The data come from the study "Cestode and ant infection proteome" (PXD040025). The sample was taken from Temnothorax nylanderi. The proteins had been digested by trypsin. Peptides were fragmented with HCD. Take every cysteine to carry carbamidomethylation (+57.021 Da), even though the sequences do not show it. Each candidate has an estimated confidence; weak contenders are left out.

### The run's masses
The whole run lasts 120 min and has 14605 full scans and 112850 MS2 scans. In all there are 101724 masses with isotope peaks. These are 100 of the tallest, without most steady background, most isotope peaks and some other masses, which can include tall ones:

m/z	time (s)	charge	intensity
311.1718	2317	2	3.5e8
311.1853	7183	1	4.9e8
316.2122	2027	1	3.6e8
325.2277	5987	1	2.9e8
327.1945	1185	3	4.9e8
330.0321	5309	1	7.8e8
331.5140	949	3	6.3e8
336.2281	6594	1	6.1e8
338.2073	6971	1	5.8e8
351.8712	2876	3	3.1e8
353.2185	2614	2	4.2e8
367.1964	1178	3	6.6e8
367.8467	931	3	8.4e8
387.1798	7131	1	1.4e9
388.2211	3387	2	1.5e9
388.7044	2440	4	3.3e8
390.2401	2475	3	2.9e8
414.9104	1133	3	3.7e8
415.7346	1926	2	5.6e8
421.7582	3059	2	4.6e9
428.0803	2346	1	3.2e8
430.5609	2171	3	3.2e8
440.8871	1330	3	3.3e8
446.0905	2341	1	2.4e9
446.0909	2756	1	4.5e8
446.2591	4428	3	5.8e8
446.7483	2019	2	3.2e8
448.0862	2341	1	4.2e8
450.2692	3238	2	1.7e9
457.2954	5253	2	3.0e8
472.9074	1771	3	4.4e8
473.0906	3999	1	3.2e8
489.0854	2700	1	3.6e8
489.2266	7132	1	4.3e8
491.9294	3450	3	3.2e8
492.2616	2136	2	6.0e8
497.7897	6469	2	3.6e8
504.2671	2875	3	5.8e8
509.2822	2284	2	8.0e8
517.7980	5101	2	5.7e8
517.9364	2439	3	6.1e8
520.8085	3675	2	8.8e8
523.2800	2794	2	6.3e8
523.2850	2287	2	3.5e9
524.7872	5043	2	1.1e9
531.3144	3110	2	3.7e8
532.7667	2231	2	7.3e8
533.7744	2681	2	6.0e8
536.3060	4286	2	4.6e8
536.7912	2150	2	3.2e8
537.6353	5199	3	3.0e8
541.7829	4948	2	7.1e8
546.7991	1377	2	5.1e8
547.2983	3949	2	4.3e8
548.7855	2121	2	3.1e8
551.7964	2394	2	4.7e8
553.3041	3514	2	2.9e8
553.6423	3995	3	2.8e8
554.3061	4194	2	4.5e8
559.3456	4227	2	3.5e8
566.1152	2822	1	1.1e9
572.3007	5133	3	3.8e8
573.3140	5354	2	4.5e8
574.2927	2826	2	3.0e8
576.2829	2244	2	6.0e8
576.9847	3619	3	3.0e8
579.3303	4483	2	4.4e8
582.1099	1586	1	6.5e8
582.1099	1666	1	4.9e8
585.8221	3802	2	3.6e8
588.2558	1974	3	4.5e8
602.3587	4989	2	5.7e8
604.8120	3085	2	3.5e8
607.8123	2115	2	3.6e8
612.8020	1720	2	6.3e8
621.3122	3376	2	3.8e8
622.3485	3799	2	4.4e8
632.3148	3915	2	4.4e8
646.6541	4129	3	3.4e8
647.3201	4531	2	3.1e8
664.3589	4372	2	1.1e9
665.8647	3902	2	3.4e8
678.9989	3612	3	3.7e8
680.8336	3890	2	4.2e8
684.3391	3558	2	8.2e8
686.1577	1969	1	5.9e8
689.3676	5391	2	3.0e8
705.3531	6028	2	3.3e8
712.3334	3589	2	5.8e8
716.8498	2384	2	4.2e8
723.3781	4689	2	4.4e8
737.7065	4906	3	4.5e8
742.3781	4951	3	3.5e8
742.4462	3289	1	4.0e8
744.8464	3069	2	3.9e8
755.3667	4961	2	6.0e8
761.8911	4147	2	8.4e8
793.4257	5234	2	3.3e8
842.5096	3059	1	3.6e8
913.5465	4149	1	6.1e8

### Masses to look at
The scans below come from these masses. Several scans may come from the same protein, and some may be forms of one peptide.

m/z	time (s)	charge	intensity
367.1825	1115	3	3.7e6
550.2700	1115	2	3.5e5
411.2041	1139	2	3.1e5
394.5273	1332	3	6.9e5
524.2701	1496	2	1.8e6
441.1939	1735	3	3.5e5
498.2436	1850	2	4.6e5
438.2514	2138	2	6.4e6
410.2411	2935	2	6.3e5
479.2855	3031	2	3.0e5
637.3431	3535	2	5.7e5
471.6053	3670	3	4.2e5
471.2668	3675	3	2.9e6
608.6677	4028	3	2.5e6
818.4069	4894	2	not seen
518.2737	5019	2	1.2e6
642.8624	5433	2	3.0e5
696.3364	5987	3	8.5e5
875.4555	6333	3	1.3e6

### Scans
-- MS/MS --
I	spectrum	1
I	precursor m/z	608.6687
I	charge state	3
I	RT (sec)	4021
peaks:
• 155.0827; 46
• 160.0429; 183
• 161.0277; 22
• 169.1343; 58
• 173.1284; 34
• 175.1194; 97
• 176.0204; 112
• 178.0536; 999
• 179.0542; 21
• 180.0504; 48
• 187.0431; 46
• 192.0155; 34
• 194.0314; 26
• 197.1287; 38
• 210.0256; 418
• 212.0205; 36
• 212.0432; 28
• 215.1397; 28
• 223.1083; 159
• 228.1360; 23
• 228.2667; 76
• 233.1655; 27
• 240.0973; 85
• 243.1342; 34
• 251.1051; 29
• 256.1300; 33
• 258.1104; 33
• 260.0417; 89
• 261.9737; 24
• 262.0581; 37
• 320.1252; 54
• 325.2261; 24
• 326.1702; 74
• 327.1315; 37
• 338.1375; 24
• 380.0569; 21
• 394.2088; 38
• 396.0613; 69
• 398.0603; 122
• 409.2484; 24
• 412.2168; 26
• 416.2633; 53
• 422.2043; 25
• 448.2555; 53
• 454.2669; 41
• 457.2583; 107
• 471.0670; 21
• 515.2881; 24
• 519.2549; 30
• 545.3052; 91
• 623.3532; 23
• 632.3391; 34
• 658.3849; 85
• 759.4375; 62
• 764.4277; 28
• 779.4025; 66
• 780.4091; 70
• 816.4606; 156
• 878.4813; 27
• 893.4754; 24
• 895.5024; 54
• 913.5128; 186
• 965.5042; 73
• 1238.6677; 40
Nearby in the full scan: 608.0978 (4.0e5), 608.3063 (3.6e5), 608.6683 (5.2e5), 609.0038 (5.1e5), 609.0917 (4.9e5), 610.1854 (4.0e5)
Fragment matches: 913.5128 (y8); 816.4606 (y7); 457.2583 (y8(2+)); 175.1194 (y1); 545.3052 (y4); 240.0973 (b2-H2O); 658.3849 (y5); 326.1702 (internal-PVE); 759.4375 (y6); 895.5024 (y8-H2O); 448.2555 (y8-H2O(2+)); 416.2633 (y3); 454.2669 (internal-KPVE); 1238.6677 (y11); 327.1315 (b3-H2O); 256.1300 (internal-PGT); 258.1104 (b2); 764.4277 (b7-H2O); 893.4754 (b8-H2O); 325.2261 (internal-KPV)
Candidate sequences:
- EQSIKPVEPGTLEQLR, 0.99
From: Uncharacterized protein LOC112461308 isoform X1 (LOC112461308, A0A6J1QMM9, Temnothorax curvispinosus)
Likely interfering peptide: SYSVFIQTDR (2+), giving 251.1051 (b2); 338.1375 (b3); 519.2549 (y4); 632.3391 (y5); 779.4025 (y6); 965.5042 (y8)

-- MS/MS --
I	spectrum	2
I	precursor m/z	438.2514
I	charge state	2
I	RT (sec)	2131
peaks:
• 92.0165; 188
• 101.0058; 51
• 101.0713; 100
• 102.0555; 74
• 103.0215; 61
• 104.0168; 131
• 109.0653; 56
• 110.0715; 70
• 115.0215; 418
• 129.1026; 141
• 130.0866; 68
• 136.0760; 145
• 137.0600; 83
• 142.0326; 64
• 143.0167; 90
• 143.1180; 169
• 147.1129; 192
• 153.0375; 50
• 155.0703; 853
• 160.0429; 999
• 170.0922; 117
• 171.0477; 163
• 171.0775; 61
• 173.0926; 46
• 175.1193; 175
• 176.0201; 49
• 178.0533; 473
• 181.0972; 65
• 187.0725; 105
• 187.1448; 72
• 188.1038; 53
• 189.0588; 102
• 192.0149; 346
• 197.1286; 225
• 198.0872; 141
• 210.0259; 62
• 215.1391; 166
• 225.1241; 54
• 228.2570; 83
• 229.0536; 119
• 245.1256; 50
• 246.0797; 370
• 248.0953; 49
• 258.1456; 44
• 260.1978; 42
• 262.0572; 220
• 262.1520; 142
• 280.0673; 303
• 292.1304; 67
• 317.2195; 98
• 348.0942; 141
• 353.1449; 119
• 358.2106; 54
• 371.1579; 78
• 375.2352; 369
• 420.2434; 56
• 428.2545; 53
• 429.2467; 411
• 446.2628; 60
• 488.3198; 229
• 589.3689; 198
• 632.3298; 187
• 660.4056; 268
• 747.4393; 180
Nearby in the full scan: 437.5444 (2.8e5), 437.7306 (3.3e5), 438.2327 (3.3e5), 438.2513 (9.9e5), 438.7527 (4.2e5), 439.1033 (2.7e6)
Fragment matches: 429.2467 (prec-H2O(2+)); 375.2352 (y3); 660.4056 (y6); 488.3198 (y4); 589.3689 (y5); 747.4393 (y7); 175.1193 (y1); 262.1520 (y2); 198.0872 (b2-H2O); 101.0713 (a1); 371.1579 (b4-NH3); 358.2106 (y3-NH3); 188.1038 (a2); 245.1256 (y2-NH3)
Candidate sequences:
- QSATILSR, 0.99
From: Phospholipase A2 (DBV15_04191, A0A4S2KD87, Temnothorax longispinosus)

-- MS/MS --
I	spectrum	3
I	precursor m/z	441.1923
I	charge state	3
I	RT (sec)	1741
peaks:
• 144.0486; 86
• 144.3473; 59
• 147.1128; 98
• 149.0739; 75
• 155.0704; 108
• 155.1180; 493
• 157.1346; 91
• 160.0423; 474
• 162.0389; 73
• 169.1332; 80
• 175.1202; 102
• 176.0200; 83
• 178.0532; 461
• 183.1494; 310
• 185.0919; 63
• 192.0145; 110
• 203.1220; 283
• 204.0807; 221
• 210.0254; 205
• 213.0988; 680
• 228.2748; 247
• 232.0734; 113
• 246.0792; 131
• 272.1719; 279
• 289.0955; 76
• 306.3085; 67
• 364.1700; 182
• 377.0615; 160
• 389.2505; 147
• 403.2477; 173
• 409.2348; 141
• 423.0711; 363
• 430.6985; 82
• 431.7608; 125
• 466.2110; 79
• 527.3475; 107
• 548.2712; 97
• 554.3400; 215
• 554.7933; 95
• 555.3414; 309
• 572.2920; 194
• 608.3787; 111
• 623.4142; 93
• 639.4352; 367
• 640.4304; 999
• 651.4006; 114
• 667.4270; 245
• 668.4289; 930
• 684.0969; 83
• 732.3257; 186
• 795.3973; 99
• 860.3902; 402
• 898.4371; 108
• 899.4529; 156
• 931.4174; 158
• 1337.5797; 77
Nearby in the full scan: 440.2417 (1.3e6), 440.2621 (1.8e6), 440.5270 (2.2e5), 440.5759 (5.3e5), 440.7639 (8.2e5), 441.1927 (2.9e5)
Fragment matches: 860.3902 (y7); 203.1220 (a2); 272.1719 (y2); 572.2920 (y4); 732.3257 (y5); 931.4174 (y8); 409.2348 (y3); 175.1202 (y1); 430.6985 (y7(2+)); 466.2110 (y8(2+))
Candidate sequences:
- VMCAGACYHPR, 0.99
From: Uncharacterized protein LOC112461308 isoform X1 (LOC112461308, A0A6J1QMM9, Temnothorax curvispinosus)

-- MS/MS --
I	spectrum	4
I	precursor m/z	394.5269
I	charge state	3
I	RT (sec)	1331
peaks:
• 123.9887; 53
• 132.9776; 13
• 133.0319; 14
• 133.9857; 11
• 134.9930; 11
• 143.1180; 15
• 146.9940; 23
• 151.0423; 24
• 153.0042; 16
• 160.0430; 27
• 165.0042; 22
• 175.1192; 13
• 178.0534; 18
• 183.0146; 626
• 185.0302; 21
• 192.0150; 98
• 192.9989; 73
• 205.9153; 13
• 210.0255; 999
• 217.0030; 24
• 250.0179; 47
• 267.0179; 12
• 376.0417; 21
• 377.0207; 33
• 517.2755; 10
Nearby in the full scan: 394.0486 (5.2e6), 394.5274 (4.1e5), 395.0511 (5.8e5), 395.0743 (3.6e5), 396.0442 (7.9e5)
Fragment matches: 175.1192 (y1); 517.2755 (y4)
Candidate sequences:
- ENANHVDLNR, 0.60
From: Carboxypeptidase D-like (LOC112458894, A0A6J1QCK6, Temnothorax curvispinosus), if the peptide is right

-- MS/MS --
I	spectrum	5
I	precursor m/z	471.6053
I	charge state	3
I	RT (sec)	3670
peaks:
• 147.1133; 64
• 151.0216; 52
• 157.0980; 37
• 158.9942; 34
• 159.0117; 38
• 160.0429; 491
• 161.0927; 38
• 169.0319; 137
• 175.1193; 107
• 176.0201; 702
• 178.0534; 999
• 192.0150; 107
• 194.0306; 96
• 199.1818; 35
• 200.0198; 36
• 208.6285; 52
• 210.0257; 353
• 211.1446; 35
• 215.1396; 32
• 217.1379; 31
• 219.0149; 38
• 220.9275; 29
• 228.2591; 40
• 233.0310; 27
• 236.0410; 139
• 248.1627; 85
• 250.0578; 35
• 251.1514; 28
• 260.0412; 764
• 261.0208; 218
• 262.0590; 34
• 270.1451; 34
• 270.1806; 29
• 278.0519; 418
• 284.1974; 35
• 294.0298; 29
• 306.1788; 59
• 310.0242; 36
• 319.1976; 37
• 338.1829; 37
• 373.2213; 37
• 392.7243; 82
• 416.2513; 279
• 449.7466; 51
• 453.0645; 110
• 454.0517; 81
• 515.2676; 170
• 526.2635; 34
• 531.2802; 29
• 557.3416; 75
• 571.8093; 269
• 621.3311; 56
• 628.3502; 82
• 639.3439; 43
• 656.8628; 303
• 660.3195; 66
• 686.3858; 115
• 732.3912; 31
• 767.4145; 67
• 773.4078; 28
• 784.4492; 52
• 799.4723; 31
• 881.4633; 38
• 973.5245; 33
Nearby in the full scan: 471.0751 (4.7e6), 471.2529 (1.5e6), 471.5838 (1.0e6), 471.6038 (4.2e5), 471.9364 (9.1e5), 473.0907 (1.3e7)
Fragment matches: no ion series assigned
Candidate sequences: unassigned

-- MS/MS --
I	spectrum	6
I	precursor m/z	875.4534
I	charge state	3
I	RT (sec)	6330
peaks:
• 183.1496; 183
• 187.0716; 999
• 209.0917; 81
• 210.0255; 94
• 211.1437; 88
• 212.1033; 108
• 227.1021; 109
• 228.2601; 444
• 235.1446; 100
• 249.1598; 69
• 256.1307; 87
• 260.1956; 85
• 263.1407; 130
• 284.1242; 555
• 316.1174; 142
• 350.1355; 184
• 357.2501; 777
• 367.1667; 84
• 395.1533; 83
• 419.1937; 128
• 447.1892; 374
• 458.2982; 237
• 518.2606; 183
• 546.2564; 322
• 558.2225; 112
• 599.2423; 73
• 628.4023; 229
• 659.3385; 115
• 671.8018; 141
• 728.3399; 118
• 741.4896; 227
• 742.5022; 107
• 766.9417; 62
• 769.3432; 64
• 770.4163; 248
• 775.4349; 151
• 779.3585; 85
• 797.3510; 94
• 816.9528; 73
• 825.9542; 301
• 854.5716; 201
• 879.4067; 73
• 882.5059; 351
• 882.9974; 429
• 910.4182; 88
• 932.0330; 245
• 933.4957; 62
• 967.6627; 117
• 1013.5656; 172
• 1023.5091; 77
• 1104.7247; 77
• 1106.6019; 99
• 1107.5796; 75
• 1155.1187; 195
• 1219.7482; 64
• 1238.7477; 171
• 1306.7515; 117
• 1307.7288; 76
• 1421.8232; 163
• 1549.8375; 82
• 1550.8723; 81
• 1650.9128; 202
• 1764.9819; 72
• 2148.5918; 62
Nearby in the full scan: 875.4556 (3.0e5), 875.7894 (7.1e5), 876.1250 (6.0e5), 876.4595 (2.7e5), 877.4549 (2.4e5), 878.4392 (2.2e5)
Fragment matches: 187.0716 (b2); 357.2501 (y3); 284.1242 (internal-EPG); 447.1892 (internal-PGEY); 882.5059 (y16(2+)); 546.2564 (internal-PGEYV); 825.9542 (y15(2+)); 770.4163 (y21(3+)); 932.0330 (y17(2+)); 458.2982 (y4); 628.4023 (y6); 741.4896 (y7); 1650.9128 (y15); 854.5716 (y8); 1155.1187 (y21(2+)); 350.1355 (internal-GEY); 183.1496 (internal-PL-CO); 1013.5656 (y18(2+)); 1421.8232 (y13); 775.4349 (y14(2+)); 316.1174 (b3); 263.1407 (internal-YV); 967.6627 (y9); 1306.7515 (y12); 659.3385 (internal-PGEYVI); 227.1021 (internal-EP); 235.1446 (internal-YV-CO); 1106.6019 (y20(2+)); 211.1437 (internal-PL); 260.1956 (y2); 395.1533 (b4-H2O); 1549.8375 (y14); 209.0917 (internal-EP-H2O); 1104.7247 (y10); 816.9528 (y15-H2O(2+)); 599.2423 (b6); 1219.7482 (y11)
Candidate sequences:
- GEEPGEYVITQDSDHLILGLTPLK, 0.99
From: Phospholipase A2 (DBV15_04191, A0A4S2KD87, Temnothorax longispinosus)

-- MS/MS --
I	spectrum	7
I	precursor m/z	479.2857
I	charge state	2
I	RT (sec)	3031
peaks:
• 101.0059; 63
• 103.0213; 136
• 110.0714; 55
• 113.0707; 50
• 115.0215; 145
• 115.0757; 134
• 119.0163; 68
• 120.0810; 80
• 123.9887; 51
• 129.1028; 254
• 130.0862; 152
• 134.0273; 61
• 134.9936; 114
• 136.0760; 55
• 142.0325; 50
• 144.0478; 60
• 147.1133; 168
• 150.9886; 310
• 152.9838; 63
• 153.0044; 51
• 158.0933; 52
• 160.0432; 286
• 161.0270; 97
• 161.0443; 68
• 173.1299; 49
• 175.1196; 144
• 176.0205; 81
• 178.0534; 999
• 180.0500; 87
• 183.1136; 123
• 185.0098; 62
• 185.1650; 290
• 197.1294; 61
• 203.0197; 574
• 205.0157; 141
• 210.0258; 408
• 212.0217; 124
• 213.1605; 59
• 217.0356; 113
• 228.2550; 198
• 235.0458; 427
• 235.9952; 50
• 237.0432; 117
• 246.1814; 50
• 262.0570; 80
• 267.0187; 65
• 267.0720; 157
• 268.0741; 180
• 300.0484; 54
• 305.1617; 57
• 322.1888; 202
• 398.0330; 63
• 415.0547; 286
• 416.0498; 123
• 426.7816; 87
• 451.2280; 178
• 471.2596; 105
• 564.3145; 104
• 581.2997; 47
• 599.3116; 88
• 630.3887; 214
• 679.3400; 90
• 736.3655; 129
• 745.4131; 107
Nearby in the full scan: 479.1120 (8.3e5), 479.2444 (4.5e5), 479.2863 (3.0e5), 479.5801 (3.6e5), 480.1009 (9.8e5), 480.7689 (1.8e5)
Fragment matches: 185.1650 (a2); 129.1028 (y1-H2O); 630.3887 (y6); 147.1133 (y1); 130.0862 (y1-NH3); 745.4131 (y7); 213.1605 (b2); 246.1814 (y2)
Candidate sequences:
- VLDPSVTVK, 0.65
From: Aminopeptidase N (LOC112457147, A0A6J1Q4H5, Temnothorax curvispinosus), if the peptide is right

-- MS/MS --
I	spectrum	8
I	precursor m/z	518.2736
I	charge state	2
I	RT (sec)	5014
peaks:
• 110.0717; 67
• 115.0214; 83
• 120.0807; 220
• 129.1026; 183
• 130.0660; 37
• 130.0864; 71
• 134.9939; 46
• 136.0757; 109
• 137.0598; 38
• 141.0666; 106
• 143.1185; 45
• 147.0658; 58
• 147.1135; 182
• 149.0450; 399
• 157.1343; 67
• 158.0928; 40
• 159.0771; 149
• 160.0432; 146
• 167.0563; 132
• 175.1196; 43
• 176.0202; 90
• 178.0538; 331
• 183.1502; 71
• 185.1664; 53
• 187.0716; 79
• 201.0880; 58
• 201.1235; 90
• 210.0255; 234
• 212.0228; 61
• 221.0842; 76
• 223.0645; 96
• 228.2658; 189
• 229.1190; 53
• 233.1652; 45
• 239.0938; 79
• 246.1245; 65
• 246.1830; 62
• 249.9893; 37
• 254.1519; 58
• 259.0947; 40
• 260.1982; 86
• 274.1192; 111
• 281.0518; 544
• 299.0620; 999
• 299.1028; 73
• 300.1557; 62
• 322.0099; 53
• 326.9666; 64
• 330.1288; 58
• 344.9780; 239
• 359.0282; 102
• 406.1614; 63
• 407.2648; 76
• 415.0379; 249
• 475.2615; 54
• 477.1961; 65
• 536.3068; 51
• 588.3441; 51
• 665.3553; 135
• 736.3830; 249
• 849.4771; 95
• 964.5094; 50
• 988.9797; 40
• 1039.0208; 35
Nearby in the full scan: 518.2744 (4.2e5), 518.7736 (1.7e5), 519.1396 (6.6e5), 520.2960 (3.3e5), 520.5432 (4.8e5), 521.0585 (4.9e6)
Fragment matches: 736.3830 (y6); 120.0807 (Imm-F); 129.1026 (y1-H2O); 147.1135 (y1); 159.0771 (a2); 665.3553 (y5); 849.4771 (y7); 260.1982 (y2); 187.0716 (b2); 407.2648 (y3); 130.0864 (y1-NH3); 300.1557 (b3); 536.3068 (y4); 964.5094 (y8)
Candidate sequences:
- ADLAEEFLK, 0.99
From: Ubiquitin-conjugating enzyme E2-18 kDa (LOC112461907, A0A6J1QMF1, Temnothorax curvispinosus)

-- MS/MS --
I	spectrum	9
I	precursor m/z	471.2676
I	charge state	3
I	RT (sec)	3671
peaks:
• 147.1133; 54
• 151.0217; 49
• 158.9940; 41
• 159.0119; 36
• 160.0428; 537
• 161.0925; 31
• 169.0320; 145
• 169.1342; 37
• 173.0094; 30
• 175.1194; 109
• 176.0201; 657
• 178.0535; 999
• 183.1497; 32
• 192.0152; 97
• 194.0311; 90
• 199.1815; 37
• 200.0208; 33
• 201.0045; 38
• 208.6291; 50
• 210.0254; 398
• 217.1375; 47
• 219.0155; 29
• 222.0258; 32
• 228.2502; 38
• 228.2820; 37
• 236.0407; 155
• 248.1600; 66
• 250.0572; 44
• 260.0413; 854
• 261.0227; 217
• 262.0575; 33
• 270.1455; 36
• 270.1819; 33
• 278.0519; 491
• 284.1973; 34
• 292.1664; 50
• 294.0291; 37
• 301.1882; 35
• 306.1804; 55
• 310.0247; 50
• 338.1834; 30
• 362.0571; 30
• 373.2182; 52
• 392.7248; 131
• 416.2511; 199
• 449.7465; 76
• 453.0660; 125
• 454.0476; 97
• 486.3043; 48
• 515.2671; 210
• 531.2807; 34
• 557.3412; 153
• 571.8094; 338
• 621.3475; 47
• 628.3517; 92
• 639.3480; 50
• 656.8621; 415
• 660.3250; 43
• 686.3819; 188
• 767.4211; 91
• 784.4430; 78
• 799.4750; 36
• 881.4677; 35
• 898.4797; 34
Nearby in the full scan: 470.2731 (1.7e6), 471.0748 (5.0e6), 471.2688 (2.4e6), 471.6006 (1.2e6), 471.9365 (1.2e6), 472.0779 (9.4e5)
Fragment matches: 571.8094 (y10(2+)); 515.2671 (y5); 392.7248 (b7(2+)); 175.1194 (y1); 628.3517 (y6); 767.4211 (b7-NH3); 784.4430 (b7); 270.1819 (b3)
Candidate sequences:
- GVIQRMVLGADPR, 0.80
From: Phospholipase A2 (DBV15_04191, A0A4S2KD87, Temnothorax longispinosus), if the peptide is right

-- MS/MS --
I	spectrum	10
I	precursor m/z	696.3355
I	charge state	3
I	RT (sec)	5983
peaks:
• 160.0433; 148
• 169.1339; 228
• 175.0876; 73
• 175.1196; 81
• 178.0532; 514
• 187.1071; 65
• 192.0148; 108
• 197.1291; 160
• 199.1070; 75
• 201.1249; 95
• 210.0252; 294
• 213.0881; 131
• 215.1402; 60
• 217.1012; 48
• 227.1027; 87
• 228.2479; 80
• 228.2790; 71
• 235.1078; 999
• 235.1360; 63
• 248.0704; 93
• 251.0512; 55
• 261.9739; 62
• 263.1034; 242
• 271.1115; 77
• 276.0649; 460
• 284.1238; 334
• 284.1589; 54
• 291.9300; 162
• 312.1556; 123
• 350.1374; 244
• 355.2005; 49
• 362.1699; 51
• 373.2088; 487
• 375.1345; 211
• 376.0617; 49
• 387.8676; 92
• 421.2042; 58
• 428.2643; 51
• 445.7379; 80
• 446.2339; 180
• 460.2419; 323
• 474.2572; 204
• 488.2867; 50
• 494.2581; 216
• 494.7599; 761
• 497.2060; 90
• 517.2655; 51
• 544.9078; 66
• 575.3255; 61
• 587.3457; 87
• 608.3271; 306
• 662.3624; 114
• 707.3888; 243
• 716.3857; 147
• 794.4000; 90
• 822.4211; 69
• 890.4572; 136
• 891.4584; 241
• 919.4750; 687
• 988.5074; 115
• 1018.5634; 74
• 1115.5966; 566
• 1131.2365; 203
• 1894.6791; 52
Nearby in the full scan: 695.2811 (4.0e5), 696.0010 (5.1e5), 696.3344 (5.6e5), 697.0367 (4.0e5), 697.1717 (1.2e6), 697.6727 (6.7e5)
Fragment matches: 919.4750 (y9); 1115.5966 (y11); 276.0649 (b2); 460.2419 (y9(2+)); 608.3271 (y6); 350.1374 (internal-SFD); 707.3888 (y7); 375.1345 (b3); 312.1556 (internal-DVP); 248.0704 (a2); 497.2060 (internal-FSFD); 175.1196 (y1); 822.4211 (y8); 362.1699 (internal-FDV)
Candidate sequences:
- DCVFSFDVPVPDVPAHGAR with an M+2 precursor, 0.90
From: Uncharacterized protein LOC112461308 isoform X1 (LOC112461308, A0A6J1QMM9, Temnothorax curvispinosus)

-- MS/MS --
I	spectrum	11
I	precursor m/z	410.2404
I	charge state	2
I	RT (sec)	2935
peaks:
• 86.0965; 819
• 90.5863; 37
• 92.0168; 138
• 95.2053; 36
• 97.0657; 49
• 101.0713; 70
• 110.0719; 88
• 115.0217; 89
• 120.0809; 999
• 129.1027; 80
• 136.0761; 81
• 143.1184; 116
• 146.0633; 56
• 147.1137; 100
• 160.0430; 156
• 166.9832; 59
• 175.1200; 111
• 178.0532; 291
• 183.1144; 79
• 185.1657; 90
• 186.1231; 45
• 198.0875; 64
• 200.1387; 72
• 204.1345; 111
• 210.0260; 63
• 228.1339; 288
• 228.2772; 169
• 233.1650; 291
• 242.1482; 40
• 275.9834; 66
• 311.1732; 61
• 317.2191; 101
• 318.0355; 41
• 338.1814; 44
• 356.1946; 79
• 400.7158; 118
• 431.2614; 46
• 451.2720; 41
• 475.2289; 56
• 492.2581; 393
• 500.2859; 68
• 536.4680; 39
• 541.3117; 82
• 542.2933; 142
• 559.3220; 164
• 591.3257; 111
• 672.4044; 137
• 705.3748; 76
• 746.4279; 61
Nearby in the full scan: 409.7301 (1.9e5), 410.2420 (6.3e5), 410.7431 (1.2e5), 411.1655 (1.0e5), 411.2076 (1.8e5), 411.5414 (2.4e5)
Fragment matches: 120.0809 (Imm-F); 86.0965 (Imm-L/I); 233.1650 (a2); 228.1339 (internal-NL); 559.3220 (y5); 542.2933 (y5-NH3); 672.4044 (y6); 204.1345 (y2); 317.2191 (y3); 147.1137 (y1); 129.1027 (y1-H2O); 356.1946 (internal-LQN); 200.1387 (internal-NL-CO); 101.0713 (Imm-Q); 431.2614 (y4); 186.1231 (y2-H2O); 242.1482 (internal-LQ)
Candidate sequences:
- FLQNLGK, 0.99
From: Myc box-dependent-interacting protein 1 isoform X1 (LOC112454857, A0A6J1PSH8, Temnothorax curvispinosus)

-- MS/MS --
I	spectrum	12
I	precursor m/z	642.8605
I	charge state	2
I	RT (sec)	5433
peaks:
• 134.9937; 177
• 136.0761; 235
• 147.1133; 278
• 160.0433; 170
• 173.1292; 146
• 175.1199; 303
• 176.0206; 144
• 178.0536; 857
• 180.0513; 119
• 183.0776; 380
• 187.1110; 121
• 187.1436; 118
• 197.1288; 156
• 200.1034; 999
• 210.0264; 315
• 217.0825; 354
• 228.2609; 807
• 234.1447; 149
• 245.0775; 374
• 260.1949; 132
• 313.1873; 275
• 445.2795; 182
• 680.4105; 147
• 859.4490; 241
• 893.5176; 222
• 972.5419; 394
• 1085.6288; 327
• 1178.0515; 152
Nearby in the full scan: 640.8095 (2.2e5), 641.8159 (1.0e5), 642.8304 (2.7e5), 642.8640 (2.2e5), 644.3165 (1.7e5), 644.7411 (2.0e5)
Fragment matches: 200.1034 (b2); 972.5419 (y9); 183.0776 (b2-NH3); 1085.6288 (y10); 147.1133 (y1); 313.1873 (b3); 859.4490 (y8); 445.2795 (y4)
Candidate sequences:
- AQLIDDALNLAK, 0.90
From: Aminopeptidase N (LOC112457147, A0A6J1Q4H5, Temnothorax curvispinosus)

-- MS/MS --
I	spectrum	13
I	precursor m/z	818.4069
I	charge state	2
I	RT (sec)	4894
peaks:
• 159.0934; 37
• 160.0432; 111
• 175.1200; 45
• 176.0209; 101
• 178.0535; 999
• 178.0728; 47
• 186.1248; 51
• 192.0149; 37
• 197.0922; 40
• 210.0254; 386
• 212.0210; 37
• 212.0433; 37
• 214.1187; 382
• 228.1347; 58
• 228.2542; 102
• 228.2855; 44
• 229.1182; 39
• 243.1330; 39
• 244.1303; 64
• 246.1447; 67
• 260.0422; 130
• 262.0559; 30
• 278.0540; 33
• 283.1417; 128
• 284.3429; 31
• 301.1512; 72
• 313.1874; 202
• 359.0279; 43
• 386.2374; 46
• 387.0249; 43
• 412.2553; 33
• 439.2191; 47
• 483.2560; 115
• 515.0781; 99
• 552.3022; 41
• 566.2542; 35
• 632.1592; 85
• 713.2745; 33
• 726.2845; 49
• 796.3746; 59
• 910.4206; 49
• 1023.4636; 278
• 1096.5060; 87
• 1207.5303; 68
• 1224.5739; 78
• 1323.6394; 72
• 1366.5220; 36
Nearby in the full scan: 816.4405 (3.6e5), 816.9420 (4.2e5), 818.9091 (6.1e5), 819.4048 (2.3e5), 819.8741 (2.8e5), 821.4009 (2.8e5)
Fragment matches: 214.1187 (b2); 313.1874 (b3); 1096.5060 (y8); 1224.5739 (y9); 1323.6394 (y10); 1207.5303 (y9-NH3); 796.3746 (y6); 186.1248 (a2); 910.4206 (y7); 439.2191 (y3); 552.3022 (y4); 197.0922 (b2-NH3); 159.0934 (Imm-W); 412.2553 (b4)
Candidate sequences:
- VNVVQWNEDLYEK, 0.99
From: Uncharacterized protein LOC112461308 isoform X1 (LOC112461308, A0A6J1QMM9, Temnothorax curvispinosus)

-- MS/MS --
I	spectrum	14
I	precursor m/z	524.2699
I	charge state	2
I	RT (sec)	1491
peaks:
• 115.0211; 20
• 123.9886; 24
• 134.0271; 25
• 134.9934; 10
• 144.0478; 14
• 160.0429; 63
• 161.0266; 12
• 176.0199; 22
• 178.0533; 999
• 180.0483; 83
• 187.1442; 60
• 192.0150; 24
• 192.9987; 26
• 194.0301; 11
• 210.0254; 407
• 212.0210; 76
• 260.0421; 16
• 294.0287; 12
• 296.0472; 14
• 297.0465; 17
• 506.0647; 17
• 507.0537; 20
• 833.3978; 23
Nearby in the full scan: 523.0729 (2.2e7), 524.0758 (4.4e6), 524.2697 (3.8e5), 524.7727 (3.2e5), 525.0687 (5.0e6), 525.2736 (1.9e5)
Fragment matches: 187.1442 (a2); 833.3978 (y7)
Candidate sequences:
- TLDQTQVDK, 0.60
From: Phospholipase A2 (DBV15_04191, A0A4S2KD87, Temnothorax longispinosus), if the peptide is right

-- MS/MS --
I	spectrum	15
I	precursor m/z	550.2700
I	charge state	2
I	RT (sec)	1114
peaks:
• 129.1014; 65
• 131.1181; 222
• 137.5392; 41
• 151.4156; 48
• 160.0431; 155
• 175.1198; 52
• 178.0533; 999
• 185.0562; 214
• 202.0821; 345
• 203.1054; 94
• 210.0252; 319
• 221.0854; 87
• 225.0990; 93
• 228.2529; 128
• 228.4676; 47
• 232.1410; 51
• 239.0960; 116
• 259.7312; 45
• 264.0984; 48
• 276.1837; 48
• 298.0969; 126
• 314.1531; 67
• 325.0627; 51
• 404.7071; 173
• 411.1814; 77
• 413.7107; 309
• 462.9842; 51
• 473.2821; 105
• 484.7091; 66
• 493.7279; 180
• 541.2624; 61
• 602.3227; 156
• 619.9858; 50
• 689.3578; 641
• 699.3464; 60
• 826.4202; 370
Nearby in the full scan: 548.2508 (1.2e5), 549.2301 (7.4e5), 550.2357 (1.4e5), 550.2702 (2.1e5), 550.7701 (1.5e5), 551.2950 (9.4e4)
Fragment matches: 689.3578 (y6); 826.4202 (y7); 413.7107 (y7(2+)); 493.7279 (y8(2+)); 404.7071 (y7-H2O(2+)); 602.3227 (y5); 473.2821 (y4); 411.1814 (b3); 541.2624 (prec-H2O(2+)); 175.1198 (y1); 232.1410 (y2)
Candidate sequences:
- LCHSEIQGR, 0.99
From: Uncharacterized protein LOC112461308 isoform X1 (LOC112461308, A0A6J1QMM9, Temnothorax curvispinosus)

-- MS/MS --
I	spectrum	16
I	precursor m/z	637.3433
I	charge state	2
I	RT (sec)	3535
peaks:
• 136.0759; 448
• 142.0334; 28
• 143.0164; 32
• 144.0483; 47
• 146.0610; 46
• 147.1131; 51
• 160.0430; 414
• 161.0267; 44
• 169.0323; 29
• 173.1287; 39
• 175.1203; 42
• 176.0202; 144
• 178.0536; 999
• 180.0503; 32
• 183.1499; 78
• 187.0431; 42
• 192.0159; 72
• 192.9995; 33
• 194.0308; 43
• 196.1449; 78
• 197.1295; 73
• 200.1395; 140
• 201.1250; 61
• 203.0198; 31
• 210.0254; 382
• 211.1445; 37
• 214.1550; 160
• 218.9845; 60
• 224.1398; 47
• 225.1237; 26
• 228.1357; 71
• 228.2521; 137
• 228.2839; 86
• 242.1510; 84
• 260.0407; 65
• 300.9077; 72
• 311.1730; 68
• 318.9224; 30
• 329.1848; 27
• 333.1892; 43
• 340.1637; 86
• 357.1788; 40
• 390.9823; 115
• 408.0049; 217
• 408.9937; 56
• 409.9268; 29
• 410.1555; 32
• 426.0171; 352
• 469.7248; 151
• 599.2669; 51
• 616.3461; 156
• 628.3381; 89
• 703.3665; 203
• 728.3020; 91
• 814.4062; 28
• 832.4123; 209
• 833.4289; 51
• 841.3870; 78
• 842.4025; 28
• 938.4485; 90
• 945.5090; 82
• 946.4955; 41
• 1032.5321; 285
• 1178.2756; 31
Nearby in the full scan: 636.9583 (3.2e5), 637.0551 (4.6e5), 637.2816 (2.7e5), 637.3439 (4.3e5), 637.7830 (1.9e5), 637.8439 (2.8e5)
Fragment matches: 1032.5321 (y10); 832.4123 (y8); 703.3665 (y7); 214.1550 (a2); 616.3461 (y6); 628.3381 (prec-H2O(2+)); 242.1510 (b2); 945.5090 (y9); 311.1730 (b3-H2O); 224.1398 (b2-H2O); 333.1892 (y3); 175.1203 (y1); 814.4062 (y8-H2O); 329.1848 (b3); 225.1237 (b2-NH3)
Candidate sequences:
- QLSIESPSVTGR, 0.98
From: Uncharacterized protein LOC112461308 isoform X1 (LOC112461308, A0A6J1QMM9, Temnothorax curvispinosus)

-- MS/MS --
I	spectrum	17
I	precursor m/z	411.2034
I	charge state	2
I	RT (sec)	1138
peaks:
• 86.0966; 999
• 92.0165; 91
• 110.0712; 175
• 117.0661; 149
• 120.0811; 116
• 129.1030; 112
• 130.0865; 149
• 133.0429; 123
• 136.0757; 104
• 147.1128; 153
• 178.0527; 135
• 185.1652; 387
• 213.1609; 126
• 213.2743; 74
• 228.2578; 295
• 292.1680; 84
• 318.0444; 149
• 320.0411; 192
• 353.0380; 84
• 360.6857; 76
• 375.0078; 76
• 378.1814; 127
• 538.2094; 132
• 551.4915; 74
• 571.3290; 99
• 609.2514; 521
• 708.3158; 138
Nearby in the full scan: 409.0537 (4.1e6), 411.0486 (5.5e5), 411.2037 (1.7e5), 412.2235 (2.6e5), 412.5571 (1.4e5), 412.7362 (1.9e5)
Fragment matches: 86.0966 (Imm-L/I); 609.2514 (y5); 185.1652 (a2); 147.1128 (y1); 130.0865 (y1-NH3); 708.3158 (y6); 538.2094 (y4); 378.1814 (y3); 213.1609 (b2); 133.0429 (Imm-C(cam)); 129.1030 (y1-H2O)
Candidate sequences:
- IVACCAK, 0.95
From: Ribose-5-phosphate isomerase (LOC112461161, A0A6J1QM19, Temnothorax curvispinosus)

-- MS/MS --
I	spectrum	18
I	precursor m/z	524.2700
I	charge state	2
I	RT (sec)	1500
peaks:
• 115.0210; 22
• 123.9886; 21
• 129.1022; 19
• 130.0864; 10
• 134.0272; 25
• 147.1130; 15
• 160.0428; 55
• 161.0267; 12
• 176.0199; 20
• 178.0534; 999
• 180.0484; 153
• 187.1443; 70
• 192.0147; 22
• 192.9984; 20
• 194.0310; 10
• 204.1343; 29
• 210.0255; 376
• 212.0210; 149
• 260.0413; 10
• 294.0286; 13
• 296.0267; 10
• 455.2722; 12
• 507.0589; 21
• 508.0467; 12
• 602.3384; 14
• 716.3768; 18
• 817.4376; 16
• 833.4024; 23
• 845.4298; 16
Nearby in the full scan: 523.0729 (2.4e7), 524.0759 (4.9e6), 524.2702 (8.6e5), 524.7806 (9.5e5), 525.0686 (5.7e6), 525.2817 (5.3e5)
Fragment matches: 187.1443 (a2); 833.4024 (y7); 129.1022 (y1-H2O); 147.1130 (y1); 130.0864 (y1-NH3)
Candidate sequences:
- TLDQTQVDK, 0.90
From: Phospholipase A2 (DBV15_04191, A0A4S2KD87, Temnothorax longispinosus)

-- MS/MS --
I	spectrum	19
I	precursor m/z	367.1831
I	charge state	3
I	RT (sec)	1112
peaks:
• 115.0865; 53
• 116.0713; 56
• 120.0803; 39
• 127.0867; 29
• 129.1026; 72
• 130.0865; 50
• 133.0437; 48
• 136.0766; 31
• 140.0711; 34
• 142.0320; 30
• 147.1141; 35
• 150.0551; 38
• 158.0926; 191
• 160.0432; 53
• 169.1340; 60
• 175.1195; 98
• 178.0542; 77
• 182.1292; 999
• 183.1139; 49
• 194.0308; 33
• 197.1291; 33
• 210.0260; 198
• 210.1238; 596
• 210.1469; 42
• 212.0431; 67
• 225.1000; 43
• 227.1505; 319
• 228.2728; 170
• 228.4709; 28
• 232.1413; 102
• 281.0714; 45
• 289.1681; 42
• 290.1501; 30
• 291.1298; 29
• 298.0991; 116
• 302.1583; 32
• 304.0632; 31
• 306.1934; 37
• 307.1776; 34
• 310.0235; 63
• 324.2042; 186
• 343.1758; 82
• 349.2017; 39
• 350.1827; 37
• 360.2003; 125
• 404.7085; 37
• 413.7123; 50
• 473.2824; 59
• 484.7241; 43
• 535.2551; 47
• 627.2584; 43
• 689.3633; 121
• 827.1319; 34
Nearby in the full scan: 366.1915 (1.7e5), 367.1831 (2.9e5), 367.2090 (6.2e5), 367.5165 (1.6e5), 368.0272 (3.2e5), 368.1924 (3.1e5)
The same neutral mass as scan 15, in a different charge state and at about the same time. Shared peaks include that scan's y1, y2, y4, y6 and y7(2+).
Fragment matches: 158.0926 (y1-NH3); 360.2003 (y3); 689.3633 (y6); 232.1413 (y2); 175.1195 (y1); 343.1758 (y3-NH3); 473.2824 (y4); 413.7123 (y7(2+)); 133.0437 (Imm-C(cam)); 627.2584 (b5); 484.7241 (y8-H2O(2+)); 404.7085 (y7-H2O(2+))
Candidate sequences:
- LCHSEIQGR, 0.99
From: Uncharacterized protein LOC112461308 isoform X1 (LOC112461308, A0A6J1QMM9, Temnothorax curvispinosus)

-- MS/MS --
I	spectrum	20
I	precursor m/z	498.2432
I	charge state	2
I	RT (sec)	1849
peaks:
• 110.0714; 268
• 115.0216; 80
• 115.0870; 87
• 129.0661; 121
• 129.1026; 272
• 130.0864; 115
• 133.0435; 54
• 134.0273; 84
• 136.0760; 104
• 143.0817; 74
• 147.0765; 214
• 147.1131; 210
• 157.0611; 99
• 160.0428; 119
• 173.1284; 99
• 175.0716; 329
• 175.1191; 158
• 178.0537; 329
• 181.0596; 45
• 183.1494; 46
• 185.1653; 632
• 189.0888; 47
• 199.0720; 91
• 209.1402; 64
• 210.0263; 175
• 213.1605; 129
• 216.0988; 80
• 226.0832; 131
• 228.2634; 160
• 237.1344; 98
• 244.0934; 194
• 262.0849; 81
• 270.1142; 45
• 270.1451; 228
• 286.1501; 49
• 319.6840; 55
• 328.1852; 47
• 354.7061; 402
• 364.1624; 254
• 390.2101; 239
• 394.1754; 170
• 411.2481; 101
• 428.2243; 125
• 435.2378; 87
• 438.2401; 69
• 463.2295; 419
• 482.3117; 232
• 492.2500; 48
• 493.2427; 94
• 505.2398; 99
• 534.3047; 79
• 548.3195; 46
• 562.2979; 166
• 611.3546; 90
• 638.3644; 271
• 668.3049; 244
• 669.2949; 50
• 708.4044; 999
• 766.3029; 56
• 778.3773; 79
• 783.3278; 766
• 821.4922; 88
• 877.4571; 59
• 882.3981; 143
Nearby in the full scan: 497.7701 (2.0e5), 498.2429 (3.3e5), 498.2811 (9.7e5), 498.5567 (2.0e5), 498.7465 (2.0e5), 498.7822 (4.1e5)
Fragment matches: 783.3278 (y6); 185.1653 (a2); 668.3049 (y5); 390.2101 (y3); 175.1191 (y1); 882.3981 (y7); 213.1605 (b2); 136.0760 (Imm-Y); 505.2398 (y4); 766.3029 (y6-NH3); 286.1501 (y2-NH3); 328.1852 (b3)
Candidate sequences:
- LVDYDSQR, 0.99
From: Myc box-dependent-interacting protein 1 isoform X1 (LOC112454857, A0A6J1PSH8, Temnothorax curvispinosus)

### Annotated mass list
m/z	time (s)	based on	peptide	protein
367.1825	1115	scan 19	LCHSEIQGR	Uncharacterized protein LOC112461308 isoform X1 (A0A6J1QMM9)
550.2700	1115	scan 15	LCHSEIQGR	Uncharacterized protein LOC112461308 isoform X1 (A0A6J1QMM9)
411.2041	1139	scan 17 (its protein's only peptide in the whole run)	IVACCAK	Ribose-5-phosphate isomerase (A0A6J1QM19) (rests on one peptide)
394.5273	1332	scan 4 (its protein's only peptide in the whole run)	ENANHVDLNR (uncertain)	Carboxypeptidase D-like (A0A6J1QCK6), if the peptide is right (rests on one peptide)
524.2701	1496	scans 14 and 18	TLDQTQVDK	Phospholipase A2 (A0A4S2KD87)
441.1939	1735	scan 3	VMCAGACYHPR	Uncharacterized protein LOC112461308 isoform X1 (A0A6J1QMM9)
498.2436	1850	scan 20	LVDYDSQR	Myc box-dependent-interacting protein 1 isoform X1 (A0A6J1PSH8)
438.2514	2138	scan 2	QSATILSR	Phospholipase A2 (A0A4S2KD87)
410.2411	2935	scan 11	FLQNLGK	Myc box-dependent-interacting protein 1 isoform X1 (A0A6J1PSH8)
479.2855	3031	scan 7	VLDPSVTVK (uncertain)	Aminopeptidase N (A0A6J1Q4H5), if the peptide is right
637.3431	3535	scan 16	QLSIESPSVTGR	Uncharacterized protein LOC112461308 isoform X1 (A0A6J1QMM9)
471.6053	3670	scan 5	unknown	-
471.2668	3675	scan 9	GVIQRMVLGADPR (uncertain)	Phospholipase A2 (A0A4S2KD87), if the peptide is right
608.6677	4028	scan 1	EQSIKPVEPGTLEQLR	Uncharacterized protein LOC112461308 isoform X1 (A0A6J1QMM9)
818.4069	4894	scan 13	VNVVQWNEDLYEK	Uncharacterized protein LOC112461308 isoform X1 (A0A6J1QMM9)
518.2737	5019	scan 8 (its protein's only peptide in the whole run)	ADLAEEFLK	Ubiquitin-conjugating enzyme E2-18 kDa (A0A6J1QMF1) (rests on one peptide)
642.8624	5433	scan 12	AQLIDDALNLAK	Aminopeptidase N (A0A6J1Q4H5)
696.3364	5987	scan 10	DCVFSFDVPVPDVPAHGAR with an M+2 precursor	Uncharacterized protein LOC112461308 isoform X1 (A0A6J1QMM9)
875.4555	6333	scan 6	GEEPGEYVITQDSDHLILGLTPLK	Phospholipase A2 (A0A4S2KD87)

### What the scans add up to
- Scans 1, 3, 10, 13, 15, 16 and 19: 6 peptides of Uncharacterized protein LOC112461308 isoform X1 (LOC112461308, A0A6J1QMM9, Temnothorax curvispinosus). These scans cover residues 24-54, 57-67, 258-270, 332-347 and 378-386 of its 395 residues.
- Scans 2, 6 and 18: 3 peptides of Phospholipase A2 (DBV15_04191, A0A4S2KD87, Temnothorax longispinosus). These scans cover residues 68-91, 150-157 and 160-168 of its 535 residues. Scans 9 and 14 may belong here too.
- Scans 11 and 20: 2 peptides of Myc box-dependent-interacting protein 1 isoform X1 (LOC112454857, A0A6J1PSH8, Temnothorax curvispinosus). These scans cover residues 24-30 and 142-149 of its 439 residues.